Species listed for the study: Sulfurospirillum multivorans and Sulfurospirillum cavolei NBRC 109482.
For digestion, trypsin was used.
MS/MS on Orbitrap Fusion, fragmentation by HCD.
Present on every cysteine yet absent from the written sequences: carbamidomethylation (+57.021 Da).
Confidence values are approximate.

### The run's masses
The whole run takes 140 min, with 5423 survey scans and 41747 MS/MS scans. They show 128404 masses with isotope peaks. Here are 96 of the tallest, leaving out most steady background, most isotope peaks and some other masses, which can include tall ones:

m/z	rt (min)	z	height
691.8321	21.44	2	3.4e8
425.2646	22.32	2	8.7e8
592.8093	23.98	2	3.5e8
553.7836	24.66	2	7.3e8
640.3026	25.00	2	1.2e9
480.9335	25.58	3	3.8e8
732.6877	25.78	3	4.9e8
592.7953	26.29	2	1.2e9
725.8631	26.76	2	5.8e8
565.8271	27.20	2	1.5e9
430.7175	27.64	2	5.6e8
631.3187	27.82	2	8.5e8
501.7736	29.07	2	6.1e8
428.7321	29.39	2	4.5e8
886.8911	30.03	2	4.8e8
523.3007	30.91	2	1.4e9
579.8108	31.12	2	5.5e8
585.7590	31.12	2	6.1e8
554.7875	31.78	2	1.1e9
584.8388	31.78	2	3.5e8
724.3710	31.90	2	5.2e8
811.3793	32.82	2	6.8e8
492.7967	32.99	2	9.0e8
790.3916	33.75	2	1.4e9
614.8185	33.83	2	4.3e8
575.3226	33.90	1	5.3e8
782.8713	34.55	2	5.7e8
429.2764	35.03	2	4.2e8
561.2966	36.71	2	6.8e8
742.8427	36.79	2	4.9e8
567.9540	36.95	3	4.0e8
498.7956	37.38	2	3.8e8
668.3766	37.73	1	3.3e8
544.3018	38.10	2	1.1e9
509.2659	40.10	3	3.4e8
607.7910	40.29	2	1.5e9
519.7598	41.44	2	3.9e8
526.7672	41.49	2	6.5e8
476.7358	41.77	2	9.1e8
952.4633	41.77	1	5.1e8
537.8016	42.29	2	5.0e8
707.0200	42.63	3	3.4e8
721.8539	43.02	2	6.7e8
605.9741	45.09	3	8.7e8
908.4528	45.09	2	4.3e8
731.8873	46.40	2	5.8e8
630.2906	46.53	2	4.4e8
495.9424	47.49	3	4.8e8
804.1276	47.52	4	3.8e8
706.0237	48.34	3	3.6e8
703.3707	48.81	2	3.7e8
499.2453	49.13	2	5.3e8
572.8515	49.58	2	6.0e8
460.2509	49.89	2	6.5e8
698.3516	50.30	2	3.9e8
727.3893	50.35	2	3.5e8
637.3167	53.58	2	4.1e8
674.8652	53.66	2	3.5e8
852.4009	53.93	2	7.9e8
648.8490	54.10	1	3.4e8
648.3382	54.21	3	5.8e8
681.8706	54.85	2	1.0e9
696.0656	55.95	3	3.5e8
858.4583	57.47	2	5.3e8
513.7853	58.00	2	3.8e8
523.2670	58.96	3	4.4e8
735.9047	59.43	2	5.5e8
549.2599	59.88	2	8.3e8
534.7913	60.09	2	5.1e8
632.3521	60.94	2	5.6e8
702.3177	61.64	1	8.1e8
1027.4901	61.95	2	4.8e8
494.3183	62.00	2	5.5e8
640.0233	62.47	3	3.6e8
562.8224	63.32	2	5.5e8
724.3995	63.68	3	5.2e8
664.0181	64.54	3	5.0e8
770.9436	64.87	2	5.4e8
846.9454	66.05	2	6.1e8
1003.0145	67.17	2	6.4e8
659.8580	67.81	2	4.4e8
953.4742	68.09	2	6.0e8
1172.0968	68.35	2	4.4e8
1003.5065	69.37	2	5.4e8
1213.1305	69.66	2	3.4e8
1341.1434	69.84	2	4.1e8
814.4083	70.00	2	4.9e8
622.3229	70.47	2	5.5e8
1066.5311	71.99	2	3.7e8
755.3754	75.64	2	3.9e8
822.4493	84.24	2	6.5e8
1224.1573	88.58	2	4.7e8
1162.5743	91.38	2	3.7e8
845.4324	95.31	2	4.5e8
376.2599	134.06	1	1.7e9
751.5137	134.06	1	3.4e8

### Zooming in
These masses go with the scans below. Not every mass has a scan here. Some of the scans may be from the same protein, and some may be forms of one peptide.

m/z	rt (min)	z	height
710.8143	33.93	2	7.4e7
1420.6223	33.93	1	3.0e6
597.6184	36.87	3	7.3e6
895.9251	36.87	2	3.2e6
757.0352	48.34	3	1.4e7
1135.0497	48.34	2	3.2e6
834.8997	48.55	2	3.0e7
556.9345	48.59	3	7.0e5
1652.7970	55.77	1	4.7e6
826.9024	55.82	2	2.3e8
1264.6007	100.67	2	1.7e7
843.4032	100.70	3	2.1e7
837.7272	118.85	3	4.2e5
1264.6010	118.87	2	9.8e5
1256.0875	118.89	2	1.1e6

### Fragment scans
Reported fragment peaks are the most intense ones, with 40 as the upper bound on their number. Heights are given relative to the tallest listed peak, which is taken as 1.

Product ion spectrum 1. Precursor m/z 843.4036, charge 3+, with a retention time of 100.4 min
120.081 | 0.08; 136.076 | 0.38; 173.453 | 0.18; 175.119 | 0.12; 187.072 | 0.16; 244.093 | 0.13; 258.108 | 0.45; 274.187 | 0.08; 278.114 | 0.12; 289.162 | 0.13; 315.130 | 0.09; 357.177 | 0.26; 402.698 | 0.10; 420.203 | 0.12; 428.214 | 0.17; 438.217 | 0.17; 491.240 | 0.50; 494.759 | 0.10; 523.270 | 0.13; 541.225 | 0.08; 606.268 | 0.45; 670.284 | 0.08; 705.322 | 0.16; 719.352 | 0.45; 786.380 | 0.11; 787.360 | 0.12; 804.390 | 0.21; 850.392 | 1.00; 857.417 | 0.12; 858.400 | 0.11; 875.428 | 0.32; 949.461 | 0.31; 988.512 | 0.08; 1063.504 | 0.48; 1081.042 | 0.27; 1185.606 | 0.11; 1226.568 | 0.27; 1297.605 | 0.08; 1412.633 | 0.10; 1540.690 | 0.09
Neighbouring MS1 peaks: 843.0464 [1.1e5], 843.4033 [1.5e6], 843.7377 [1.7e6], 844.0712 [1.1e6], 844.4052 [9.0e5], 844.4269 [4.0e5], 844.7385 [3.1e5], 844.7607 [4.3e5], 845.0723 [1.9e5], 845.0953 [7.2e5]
Match: QEVNSFVALGADAYNVMLDAMNR
Conf.: 0.99
Source protein: Amino acid ABC transporter, amino acid-binding protein LivJ/LivK-like (SMUL_0639, A0AA86AKH8)
Ions assigned:
850.392 y_7
491.240 y_4
1063.504 y_9
606.268 y_5
719.352 y_6
258.108 b_2
136.076 immonium Y
875.428 b_8
949.461 y_8
1226.568 y_10
357.177 b_3
804.390 b_7
705.322 b_6
187.072 int(AD)
244.093 int(GAD)
289.162 y_2
857.417 b_8-H2O
420.203 y_3
175.119 y_1
278.114 int(YN)
787.360 b_7-NH3
858.400 b_8-NH3
786.380 b_7-H2O
1412.633 y_12
1540.690 y_14
315.130 int(GADA)
1297.605 y_11
988.512 b_9
120.081 immonium F
541.225 b_5-NH3

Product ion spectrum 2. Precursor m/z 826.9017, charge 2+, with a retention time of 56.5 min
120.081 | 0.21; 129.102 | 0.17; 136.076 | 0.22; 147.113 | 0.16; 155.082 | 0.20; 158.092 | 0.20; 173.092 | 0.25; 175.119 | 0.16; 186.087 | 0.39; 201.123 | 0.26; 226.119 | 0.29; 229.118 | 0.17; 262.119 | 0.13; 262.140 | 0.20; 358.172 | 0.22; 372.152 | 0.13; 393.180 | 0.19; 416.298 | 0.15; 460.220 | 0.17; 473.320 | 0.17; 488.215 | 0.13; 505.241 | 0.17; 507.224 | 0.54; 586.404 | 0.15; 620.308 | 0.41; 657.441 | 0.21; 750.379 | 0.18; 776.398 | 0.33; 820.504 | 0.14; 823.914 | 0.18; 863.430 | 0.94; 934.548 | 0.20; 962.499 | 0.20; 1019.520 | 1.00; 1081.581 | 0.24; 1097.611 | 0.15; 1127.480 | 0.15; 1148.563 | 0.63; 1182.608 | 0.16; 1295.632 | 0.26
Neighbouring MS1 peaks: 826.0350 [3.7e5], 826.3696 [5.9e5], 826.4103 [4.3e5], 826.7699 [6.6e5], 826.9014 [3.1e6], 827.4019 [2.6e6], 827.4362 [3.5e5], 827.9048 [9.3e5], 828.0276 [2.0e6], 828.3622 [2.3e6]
Match: ATANFEGVSGVINMDK
Conf.: 0.99
Source protein: Amino acid ABC transporter, amino acid-binding protein LivJ/LivK-like (SMUL_0639, A0AA86AKH8)
Ions assigned:
1019.520 y_10
863.430 y_8
1148.563 y_11
507.224 y_4
620.308 y_5
186.087 int(AN)
776.398 y_7
226.119 b_3-H2O
1295.632 y_12
173.092 b_2
358.172 b_4
120.081 immonium F
262.140 y_2
158.092 int(AN-CO)
155.082 b_2-H2O
962.499 y_9
393.180 y_3
129.102 y_1-H2O
505.241 b_5
147.113 y_1
262.119 int(NF)
488.215 b_5-NH3

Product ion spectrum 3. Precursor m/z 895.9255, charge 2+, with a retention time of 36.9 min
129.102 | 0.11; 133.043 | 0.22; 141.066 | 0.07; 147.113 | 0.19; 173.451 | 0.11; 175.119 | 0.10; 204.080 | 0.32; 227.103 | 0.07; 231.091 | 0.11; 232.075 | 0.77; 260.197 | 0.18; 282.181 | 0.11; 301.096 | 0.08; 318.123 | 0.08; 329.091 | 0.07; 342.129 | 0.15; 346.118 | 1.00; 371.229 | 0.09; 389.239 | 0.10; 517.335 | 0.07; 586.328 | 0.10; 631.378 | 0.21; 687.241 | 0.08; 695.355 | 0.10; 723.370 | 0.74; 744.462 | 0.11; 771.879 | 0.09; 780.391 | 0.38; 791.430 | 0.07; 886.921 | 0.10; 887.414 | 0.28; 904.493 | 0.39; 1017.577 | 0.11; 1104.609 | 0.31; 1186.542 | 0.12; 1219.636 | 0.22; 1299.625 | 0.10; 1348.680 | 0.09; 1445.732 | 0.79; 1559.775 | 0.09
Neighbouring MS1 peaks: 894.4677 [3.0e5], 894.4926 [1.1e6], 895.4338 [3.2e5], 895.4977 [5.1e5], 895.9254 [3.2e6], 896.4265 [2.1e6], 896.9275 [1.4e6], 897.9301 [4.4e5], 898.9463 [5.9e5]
Match: CANPEDSICINKEIK
Conf.: 0.99
Source protein: Amino acid ABC transporter, amino acid-binding protein LivJ/LivK-like (SMUL_0639, A0AA86AKH8)
Ions assigned:
346.118 b_3
1445.732 y_12
232.075 b_2
723.370 y_12^2
904.493 y_7
780.391 y_13^2
204.080 a_2
1104.609 y_9
887.414 precursor-NH3^2
1219.636 y_10
133.043 a_1
631.378 y_5
147.113 y_1
260.197 y_2
342.129 int(PED)
129.102 y_1-H2O
1017.577 y_8
744.462 y_6
389.239 y_3
886.921 precursor-H2O^2
1348.680 y_11
371.229 y_3-H2O
1559.775 y_13
771.879 y_13-NH3^2
687.241 b_6
318.123 a_3
329.091 b_3-NH3
517.335 y_4
227.103 int(PE)

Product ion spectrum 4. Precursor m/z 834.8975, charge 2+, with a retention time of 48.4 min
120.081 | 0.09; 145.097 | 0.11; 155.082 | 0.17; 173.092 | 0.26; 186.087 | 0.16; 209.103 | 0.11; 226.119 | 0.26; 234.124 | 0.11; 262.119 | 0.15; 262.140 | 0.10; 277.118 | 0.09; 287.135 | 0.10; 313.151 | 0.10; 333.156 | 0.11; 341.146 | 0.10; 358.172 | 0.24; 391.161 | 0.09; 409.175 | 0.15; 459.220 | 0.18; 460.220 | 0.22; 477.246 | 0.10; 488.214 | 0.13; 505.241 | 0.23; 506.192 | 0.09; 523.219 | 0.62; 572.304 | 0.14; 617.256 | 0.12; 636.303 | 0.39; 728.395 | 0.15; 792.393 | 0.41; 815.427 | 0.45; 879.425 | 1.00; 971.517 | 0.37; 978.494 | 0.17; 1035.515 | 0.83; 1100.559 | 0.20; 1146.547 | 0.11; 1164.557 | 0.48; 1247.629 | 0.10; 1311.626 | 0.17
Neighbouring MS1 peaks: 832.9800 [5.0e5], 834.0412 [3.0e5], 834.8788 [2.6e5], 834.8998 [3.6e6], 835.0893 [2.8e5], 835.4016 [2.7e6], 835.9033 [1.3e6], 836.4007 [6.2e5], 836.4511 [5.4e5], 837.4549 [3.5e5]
Against scan 2, this peptide measures about 15.99 Da heavier. Recurring here: that scan's b_2, b_4, b_5 and y_2. Shifted by that mass: that scan's y_3 to 409.175, y_4 to 523.219, y_5 to 636.303, y_7 to 792.393, y_8 to 879.425.
Match: ATANFEGVSGVINM[Oxidation]DK
Conf.: 0.99
Source protein: Amino acid ABC transporter, amino acid-binding protein LivJ/LivK-like (SMUL_0639, A0AA86AKH8)
Ions assigned:
879.425 y_8
1035.515 y_10
523.219 y_4
1164.557 y_11
815.427 y_8-CH4SO
792.393 y_7
636.303 y_5
971.517 y_10-CH4SO
226.119 b_3-H2O
173.092 b_2
358.172 b_4
505.241 b_5
1100.559 y_11-CH4SO
459.220 y_4-CH4SO
1311.626 y_12
155.082 b_2-H2O
978.494 y_9
186.087 int(AN)
409.175 y_3
728.395 y_7-CH4SO
262.119 int(NF)
572.304 y_5-CH4SO
488.214 b_5-NH3
617.256 b_6-NH3
234.124 int(NF-CO)
1146.547 y_11-H2O
145.097 a_2
333.156 int(ANF)
262.140 y_2
287.135 int(TAN)
477.246 a_5
1247.629 y_12-CH4SO
341.146 b_4-NH3
120.081 immonium F
506.192 y_4-NH3
391.161 y_3-H2O
277.118 int(FE)

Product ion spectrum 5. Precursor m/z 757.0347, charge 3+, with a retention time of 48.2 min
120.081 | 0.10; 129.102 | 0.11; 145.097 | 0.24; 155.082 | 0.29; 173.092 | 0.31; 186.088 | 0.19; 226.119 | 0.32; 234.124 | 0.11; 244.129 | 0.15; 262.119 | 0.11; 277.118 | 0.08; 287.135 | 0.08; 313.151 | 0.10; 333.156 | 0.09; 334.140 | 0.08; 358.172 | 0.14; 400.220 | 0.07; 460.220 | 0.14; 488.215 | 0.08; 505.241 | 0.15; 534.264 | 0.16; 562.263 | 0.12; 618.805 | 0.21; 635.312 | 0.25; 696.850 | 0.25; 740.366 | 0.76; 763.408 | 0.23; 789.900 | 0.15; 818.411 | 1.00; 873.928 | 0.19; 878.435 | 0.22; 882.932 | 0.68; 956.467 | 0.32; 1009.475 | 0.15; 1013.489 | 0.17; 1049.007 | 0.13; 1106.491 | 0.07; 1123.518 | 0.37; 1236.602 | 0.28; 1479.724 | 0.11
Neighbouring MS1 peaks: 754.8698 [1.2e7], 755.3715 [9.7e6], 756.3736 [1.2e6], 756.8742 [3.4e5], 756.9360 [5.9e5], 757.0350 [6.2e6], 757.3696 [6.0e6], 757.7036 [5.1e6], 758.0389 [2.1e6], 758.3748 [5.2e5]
Relative to scan 2, this peptide measures about 616.29 Da heavier. The peaks in common include scan 2's b_2, b_4 and b_5. Shifted by that mass: that scan's y_1 to 763.408 (y_7 here), y_2 to 878.435 (y_8 here), y_3 to 1009.475 (y_9 here), y_4 to 1123.518 (y_10 here), y_5 to 1236.602 (y_11 here).
Match: ATANFEGVSGVINMDKTGNSTR
Conf.: 0.99
Source protein: Amino acid ABC transporter, amino acid-binding protein LivJ/LivK-like (SMUL_0639, A0AA86AKH8)
Ions assigned:
818.411 y_16^2
740.366 y_14^2
882.932 y_17^2
1123.518 y_10
956.467 y_18^2
226.119 b_3-H2O
173.092 b_2
155.082 b_2-H2O
1236.602 y_11
635.312 y_6
696.850 y_13^2
145.097 a_2
763.408 y_7
878.435 y_8
618.805 y_11^2
873.928 y_17-H2O^2
186.088 int(AN)
1013.489 y_19^2
534.264 y_5
1009.475 y_9
244.129 b_3
789.900 y_15^2
505.241 b_5
460.220 y_4-NH3
358.172 b_4
1049.007 y_20^2
562.263 y_10^2
1479.724 y_14
262.119 int(NF)
234.124 int(NF-CO)
120.081 immonium F
333.156 int(ANF)
488.215 b_5-NH3
277.118 int(FE)
287.135 int(TAN)
334.140 int(FEG)
1106.491 y_10-NH3

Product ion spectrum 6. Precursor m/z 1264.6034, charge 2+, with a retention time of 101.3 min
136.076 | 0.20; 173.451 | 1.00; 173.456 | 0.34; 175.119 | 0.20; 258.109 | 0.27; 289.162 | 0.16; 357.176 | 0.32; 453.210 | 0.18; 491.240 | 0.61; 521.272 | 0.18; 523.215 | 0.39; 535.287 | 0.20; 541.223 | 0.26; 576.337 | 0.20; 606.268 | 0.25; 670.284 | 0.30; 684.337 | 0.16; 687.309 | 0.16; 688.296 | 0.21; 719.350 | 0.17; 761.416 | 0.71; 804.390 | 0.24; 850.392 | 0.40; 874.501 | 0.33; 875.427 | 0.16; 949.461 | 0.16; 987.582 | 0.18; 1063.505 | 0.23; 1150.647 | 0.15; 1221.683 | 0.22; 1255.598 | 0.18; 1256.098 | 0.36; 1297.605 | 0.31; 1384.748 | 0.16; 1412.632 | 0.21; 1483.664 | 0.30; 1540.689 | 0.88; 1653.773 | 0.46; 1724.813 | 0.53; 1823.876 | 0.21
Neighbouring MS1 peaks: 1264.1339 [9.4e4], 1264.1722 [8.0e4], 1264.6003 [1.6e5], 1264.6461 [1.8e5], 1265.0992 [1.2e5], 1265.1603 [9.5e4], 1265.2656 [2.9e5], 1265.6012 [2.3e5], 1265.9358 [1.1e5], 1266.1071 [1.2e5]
The same neutral mass as scan 1, at another charge. Shared peaks include that scan's y_5, y_6, y_7, y_8, y_9, y_11, y_12 and y_14.
Match: QEVNSFVALGADAYNVMLDAMNR
Conf.: 0.99
Source protein: Amino acid ABC transporter, amino acid-binding protein LivJ/LivK-like (SMUL_0639, A0AA86AKH8)
Ions assigned:
1540.689 y_14
491.240 y_4
1724.813 y_16
1653.773 y_15
850.392 y_7
1256.098 precursor-NH3^2
357.176 b_3
1297.605 y_11
1483.664 y_13
258.109 b_2
541.223 b_5-NH3
606.268 y_5
804.390 b_7
1063.505 y_9
1412.632 y_12
1823.876 y_17
688.296 b_6-NH3
175.119 y_1
136.076 immonium Y
1255.598 precursor-H2O^2
453.210 b_4-H2O
719.350 y_6
289.162 y_2
875.427 b_8
949.461 y_8
687.309 b_6-H2O

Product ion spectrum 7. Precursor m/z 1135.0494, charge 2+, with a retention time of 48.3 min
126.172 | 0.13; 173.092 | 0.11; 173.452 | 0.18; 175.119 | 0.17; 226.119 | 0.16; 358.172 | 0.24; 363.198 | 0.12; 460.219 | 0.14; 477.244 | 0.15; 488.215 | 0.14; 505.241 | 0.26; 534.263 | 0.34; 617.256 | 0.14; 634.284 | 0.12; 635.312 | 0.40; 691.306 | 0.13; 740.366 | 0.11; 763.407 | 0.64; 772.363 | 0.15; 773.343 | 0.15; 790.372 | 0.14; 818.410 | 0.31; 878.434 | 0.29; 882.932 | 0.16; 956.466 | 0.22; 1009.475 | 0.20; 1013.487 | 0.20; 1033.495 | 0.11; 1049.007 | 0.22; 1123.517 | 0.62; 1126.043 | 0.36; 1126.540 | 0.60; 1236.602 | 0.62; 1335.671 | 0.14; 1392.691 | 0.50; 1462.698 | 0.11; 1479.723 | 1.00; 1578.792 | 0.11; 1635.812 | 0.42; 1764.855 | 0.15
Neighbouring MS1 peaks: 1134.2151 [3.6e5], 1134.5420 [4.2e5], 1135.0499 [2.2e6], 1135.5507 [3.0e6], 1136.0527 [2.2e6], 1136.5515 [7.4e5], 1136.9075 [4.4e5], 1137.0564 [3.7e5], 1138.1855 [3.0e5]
The same neutral mass as scan 5, at another charge and at about the same time. Shared peaks include scan 5's y_11, y_14, y_14^2, y_16^2, y_17^2, y_18^2, y_19^2 and y_20^2.
Match: ATANFEGVSGVINMDKTGNSTR
Conf.: 0.99
Source protein: Amino acid ABC transporter, amino acid-binding protein LivJ/LivK-like (SMUL_0639, A0AA86AKH8)
Ions assigned:
1479.723 y_14
763.407 y_7
1123.517 y_10
1236.602 y_11
1126.540 precursor-NH3^2
1392.691 y_13
1635.812 y_16
635.312 y_6
1126.043 precursor-H2O^2
534.263 y_5
818.410 y_16^2
878.434 y_8
505.241 b_5
358.172 b_4
956.466 y_18^2
1049.007 y_20^2
1009.475 y_9
1013.487 y_19^2
175.119 y_1
882.932 y_17^2
226.119 b_3-H2O
1764.855 y_17
773.343 b_8-NH3
772.363 b_8-H2O
477.244 y_4
790.372 b_8
460.219 y_4-NH3
617.256 b_6-NH3
488.215 b_5-NH3
1335.671 y_12
691.306 b_7
363.198 y_3
634.284 b_6
1578.792 y_15
173.092 b_2
740.366 y_14^2
1033.495 b_11
1462.698 y_14-NH3

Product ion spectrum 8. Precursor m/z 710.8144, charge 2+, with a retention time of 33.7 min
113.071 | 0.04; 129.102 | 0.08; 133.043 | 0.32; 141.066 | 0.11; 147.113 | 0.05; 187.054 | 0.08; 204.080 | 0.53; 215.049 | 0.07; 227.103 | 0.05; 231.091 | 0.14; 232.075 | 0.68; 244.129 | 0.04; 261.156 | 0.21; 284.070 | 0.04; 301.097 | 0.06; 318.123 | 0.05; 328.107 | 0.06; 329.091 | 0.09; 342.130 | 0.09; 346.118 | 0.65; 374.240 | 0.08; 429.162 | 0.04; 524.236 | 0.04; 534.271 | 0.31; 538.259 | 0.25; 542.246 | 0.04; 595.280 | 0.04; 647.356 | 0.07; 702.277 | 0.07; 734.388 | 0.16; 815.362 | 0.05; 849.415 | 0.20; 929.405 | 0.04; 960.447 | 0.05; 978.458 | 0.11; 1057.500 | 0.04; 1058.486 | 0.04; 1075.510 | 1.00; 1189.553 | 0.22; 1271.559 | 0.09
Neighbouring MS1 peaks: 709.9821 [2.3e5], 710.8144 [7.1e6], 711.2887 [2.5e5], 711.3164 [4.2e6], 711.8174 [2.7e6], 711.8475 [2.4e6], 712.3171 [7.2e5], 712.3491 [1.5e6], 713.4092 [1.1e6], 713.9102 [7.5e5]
Relative to scan 3, the neutral mass is about 370.22 Da lighter. The peaks in common include scan 3's b_2, b_3 and y_1. Shifted by that mass: scan 3's y_5 to 261.156 (y_2 here), y_6 to 374.240 (y_3 here), y_7 to 534.271 (y_4 here), y_8 to 647.356 (y_5 here), y_9 to 734.388 (y_6 here).
Match: CANPEDSICINK
Conf.: 0.99
Source protein: Amino acid ABC transporter, amino acid-binding protein LivJ/LivK-like (SMUL_0639, A0AA86AKH8)
Ions assigned:
1075.510 y_9
232.075 b_2
346.118 b_3
204.080 a_2
133.043 a_1
534.271 y_4
538.259 y_9^2
1189.553 y_10
261.156 y_2
849.415 y_7
734.388 y_6
978.458 y_8
342.130 int(PED)
329.091 b_3-NH3
374.240 y_3
129.102 y_1-H2O
647.356 y_5
702.277 int(PEDSIC)
328.107 b_3-H2O
318.123 a_3
147.113 y_1
227.103 int(PE)
960.447 y_8-H2O
595.280 y_10^2
1058.486 y_9-NH3
1057.500 y_9-H2O
244.129 y_2-NH3
429.162 int(PEDS)
542.246 int(PEDSI)

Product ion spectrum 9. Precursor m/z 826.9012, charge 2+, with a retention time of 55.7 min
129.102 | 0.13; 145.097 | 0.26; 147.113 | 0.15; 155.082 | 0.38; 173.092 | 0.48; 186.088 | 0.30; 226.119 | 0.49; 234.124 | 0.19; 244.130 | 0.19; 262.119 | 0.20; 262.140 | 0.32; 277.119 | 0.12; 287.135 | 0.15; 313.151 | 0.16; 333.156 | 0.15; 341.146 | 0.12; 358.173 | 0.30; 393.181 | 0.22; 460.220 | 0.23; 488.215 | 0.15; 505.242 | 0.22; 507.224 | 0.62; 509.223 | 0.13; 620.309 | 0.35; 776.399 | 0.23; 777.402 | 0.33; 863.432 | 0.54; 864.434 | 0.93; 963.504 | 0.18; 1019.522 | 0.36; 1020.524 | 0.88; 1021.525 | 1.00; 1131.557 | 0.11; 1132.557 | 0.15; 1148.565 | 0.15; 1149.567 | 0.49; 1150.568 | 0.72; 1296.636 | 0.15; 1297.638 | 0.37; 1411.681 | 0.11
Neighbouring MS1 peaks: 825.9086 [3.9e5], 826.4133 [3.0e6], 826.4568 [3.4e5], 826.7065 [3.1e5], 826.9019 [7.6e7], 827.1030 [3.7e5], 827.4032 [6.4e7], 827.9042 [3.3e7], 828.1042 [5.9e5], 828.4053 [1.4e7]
Same precursor as scan 2. Shared peaks include that scan's y_2, y_3, y_4, y_5, y_7, y_8, y_10 and y_11.
Match: ATANFEGVSGVINMDK
Conf.: 0.99
Source protein: Amino acid ABC transporter, amino acid-binding protein LivJ/LivK-like (SMUL_0639, A0AA86AKH8)
Ions assigned:
507.224 y_4
863.432 y_8
226.119 b_3-H2O
173.092 b_2
155.082 b_2-H2O
1019.522 y_10
620.309 y_5
262.140 y_2
358.173 b_4
186.088 int(AN)
145.097 a_2
776.399 y_7
505.242 b_5
393.181 y_3
262.119 int(NF)
234.124 int(NF-CO)
244.130 b_3
1148.565 y_11
147.113 y_1
333.156 int(ANF)
287.135 int(TAN)
488.215 b_5-NH3
129.102 y_1-H2O
341.146 b_4-NH3
277.119 int(FE)

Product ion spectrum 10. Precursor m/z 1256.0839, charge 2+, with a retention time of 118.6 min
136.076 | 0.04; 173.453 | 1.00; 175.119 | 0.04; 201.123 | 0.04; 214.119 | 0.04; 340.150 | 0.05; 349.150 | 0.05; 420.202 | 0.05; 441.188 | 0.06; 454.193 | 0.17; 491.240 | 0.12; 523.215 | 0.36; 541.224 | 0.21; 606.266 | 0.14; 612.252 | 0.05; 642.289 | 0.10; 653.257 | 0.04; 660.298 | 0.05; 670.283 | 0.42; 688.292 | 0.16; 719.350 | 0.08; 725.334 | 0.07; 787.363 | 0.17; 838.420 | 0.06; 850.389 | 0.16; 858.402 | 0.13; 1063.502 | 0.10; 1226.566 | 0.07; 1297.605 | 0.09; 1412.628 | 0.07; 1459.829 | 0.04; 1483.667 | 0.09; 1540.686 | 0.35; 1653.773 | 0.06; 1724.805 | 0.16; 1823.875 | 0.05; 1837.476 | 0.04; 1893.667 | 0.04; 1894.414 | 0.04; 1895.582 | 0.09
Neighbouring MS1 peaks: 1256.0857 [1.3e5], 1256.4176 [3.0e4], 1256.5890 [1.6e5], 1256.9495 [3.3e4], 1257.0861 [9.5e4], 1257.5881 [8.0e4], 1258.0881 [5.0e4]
Compared with scan 1, this peptide measures about 17.04 Da lighter. Recurring here: scan 1's y_5, y_6, y_7, y_9, y_10, y_11, y_12 and y_14. Moved by the same mass: scan 1's b_3 to 340.150, b_6 to 688.292, b_7 to 787.363, b_8 to 858.402.
Match: [Gln->pyro-Glu]-QEVNSFVALGADAYNVMLDAMNR
Conf.: 0.99
Source protein: Amino acid ABC transporter, amino acid-binding protein LivJ/LivK-like (SMUL_0639, A0AA86AKH8)
Ions assigned:
670.283 b_6-H2O
523.215 b_5-H2O
1540.686 y_14
541.224 b_5
787.363 b_7
454.193 b_4
1724.805 y_16
688.292 b_6
850.389 y_7
606.266 y_5
858.402 b_8
491.240 y_4
1063.502 y_9
1297.605 y_11
1483.667 y_13
719.350 y_6
1412.628 y_12
1226.566 y_10
1653.773 y_15
420.202 y_3
660.298 a_6
340.150 b_3
349.150 int(NSF)
1823.875 y_17
214.119 int(VN)
175.119 y_1
136.076 immonium Y

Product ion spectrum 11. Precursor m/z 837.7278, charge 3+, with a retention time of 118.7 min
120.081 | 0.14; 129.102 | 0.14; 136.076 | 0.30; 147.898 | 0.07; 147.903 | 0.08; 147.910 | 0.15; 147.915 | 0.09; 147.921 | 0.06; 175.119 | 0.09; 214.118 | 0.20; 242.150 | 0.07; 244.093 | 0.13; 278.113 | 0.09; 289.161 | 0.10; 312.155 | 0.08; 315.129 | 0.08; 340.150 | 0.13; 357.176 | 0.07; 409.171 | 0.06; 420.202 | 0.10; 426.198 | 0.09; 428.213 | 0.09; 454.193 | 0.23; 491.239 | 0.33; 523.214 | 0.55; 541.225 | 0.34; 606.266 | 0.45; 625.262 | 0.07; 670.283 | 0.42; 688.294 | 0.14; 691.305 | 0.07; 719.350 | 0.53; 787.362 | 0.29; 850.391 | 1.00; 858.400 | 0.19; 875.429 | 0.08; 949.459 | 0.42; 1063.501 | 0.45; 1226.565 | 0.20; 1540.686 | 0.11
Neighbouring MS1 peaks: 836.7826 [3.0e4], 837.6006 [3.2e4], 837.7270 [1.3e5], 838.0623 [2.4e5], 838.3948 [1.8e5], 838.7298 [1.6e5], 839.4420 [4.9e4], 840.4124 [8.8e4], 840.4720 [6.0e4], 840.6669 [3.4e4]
The same neutral mass as scan 10, in a different charge state and at about the same time. Shared peaks include that scan's y_3, y_4, y_5, y_6, y_7, y_9, y_10 and y_14.
Match: [Gln->pyro-Glu]-QEVNSFVALGADAYNVMLDAMNR
Conf.: 0.99
Source protein: Amino acid ABC transporter, amino acid-binding protein LivJ/LivK-like (SMUL_0639, A0AA86AKH8)
Ions assigned:
850.391 y_7
523.214 b_5-H2O
719.350 y_6
606.266 y_5
1063.501 y_9
670.283 b_6-H2O
949.459 y_8
541.225 b_5
491.239 y_4
136.076 immonium Y
787.362 b_7
454.193 b_4
214.118 int(VN)
1226.565 y_10
858.400 b_8
688.294 b_6
120.081 immonium F
244.093 int(GAD)
340.150 b_3
1540.686 y_14
420.202 y_3
289.161 y_2
278.113 int(YN)
175.119 y_1
426.198 a_4
312.155 a_3
315.129 int(GADA)
357.176 int(LGAD)
242.150 int(ALG)

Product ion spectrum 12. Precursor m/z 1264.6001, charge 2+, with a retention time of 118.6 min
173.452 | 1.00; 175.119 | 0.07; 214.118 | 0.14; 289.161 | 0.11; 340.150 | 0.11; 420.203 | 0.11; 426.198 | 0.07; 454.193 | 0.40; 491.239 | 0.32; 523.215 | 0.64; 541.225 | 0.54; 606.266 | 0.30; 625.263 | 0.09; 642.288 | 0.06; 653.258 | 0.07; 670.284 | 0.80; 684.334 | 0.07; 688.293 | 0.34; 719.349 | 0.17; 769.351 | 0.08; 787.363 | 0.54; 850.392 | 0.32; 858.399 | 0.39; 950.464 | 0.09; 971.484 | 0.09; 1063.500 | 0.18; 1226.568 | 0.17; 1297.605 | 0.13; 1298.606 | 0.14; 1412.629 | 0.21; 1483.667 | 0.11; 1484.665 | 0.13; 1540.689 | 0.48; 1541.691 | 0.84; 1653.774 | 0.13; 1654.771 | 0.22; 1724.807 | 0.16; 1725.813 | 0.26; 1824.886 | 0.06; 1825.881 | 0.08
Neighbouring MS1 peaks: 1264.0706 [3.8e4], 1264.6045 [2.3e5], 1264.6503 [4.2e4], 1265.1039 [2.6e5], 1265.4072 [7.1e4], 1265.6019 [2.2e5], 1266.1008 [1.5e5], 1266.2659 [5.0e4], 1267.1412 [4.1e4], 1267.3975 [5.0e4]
The same neutral mass as scan 1, at another charge, but 18 min later. Recurring here: that scan's y_5, y_6, y_7, y_9, y_10, y_11, y_12 and y_14.
Match: QEVNSFVALGADAYNVMLDAMNR
Conf.: 0.99
Source protein: Amino acid ABC transporter, amino acid-binding protein LivJ/LivK-like (SMUL_0639, A0AA86AKH8)
Ions assigned:
1541.691 y_14 13C
787.363 b_7-NH3
541.225 b_5-NH3
1540.689 y_14
454.193 b_4-NH3
858.399 b_8-NH3
688.293 b_6-NH3
850.392 y_7
491.239 y_4
606.266 y_5
1725.813 y_16 13C
1654.771 y_15 13C
1412.629 y_12
1063.500 y_9
1226.568 y_10
719.349 y_6
1724.807 y_16
1298.606 y_11 13C
214.118 int(VN)
1297.605 y_11
1653.774 y_15
1484.665 y_13 13C
289.161 y_2
1483.667 y_13
420.203 y_3
340.150 b_3-NH3
971.484 b_9-NH3
175.119 y_1

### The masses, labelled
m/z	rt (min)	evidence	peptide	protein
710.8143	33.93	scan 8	CANPEDSICINK	Amino acid ABC transporter, amino acid-binding protein LivJ/LivK-like (A0AA86AKH8)
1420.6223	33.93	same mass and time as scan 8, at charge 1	CANPEDSICINK	Amino acid ABC transporter, amino acid-binding protein LivJ/LivK-like (A0AA86AKH8)
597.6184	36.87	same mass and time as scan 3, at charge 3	CANPEDSICINKEIK	Amino acid ABC transporter, amino acid-binding protein LivJ/LivK-like (A0AA86AKH8)
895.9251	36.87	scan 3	CANPEDSICINKEIK	Amino acid ABC transporter, amino acid-binding protein LivJ/LivK-like (A0AA86AKH8)
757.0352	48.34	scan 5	ATANFEGVSGVINMDKTGNSTR	Amino acid ABC transporter, amino acid-binding protein LivJ/LivK-like (A0AA86AKH8)
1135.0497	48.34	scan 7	ATANFEGVSGVINMDKTGNSTR	Amino acid ABC transporter, amino acid-binding protein LivJ/LivK-like (A0AA86AKH8)
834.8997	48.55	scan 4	ATANFEGVSGVINM[Oxidation]DK	Amino acid ABC transporter, amino acid-binding protein LivJ/LivK-like (A0AA86AKH8)
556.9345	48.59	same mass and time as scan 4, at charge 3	ATANFEGVSGVINM[Oxidation]DK	Amino acid ABC transporter, amino acid-binding protein LivJ/LivK-like (A0AA86AKH8)
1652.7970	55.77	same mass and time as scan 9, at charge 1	ATANFEGVSGVINMDK	Amino acid ABC transporter, amino acid-binding protein LivJ/LivK-like (A0AA86AKH8)
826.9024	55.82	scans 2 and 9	ATANFEGVSGVINMDK	Amino acid ABC transporter, amino acid-binding protein LivJ/LivK-like (A0AA86AKH8)
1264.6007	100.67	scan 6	QEVNSFVALGADAYNVMLDAMNR	Amino acid ABC transporter, amino acid-binding protein LivJ/LivK-like (A0AA86AKH8)
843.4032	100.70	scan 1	QEVNSFVALGADAYNVMLDAMNR	Amino acid ABC transporter, amino acid-binding protein LivJ/LivK-like (A0AA86AKH8)
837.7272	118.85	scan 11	[Gln->pyro-Glu]-QEVNSFVALGADAYNVMLDAMNR	Amino acid ABC transporter, amino acid-binding protein LivJ/LivK-like (A0AA86AKH8)
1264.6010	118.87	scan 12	QEVNSFVALGADAYNVMLDAMNR	Amino acid ABC transporter, amino acid-binding protein LivJ/LivK-like (A0AA86AKH8)
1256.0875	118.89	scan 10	[Gln->pyro-Glu]-QEVNSFVALGADAYNVMLDAMNR	Amino acid ABC transporter, amino acid-binding protein LivJ/LivK-like (A0AA86AKH8)

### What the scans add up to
- Scans 1, 2, 3, 4, 5, 6, 7, 8, 9, 10, 11 and 12: 5 peptides of Amino acid ABC transporter, amino acid-binding protein LivJ/LivK-like (SMUL_0639, A0AA86AKH8). These scans cover residues 293-352 of its 372 residues.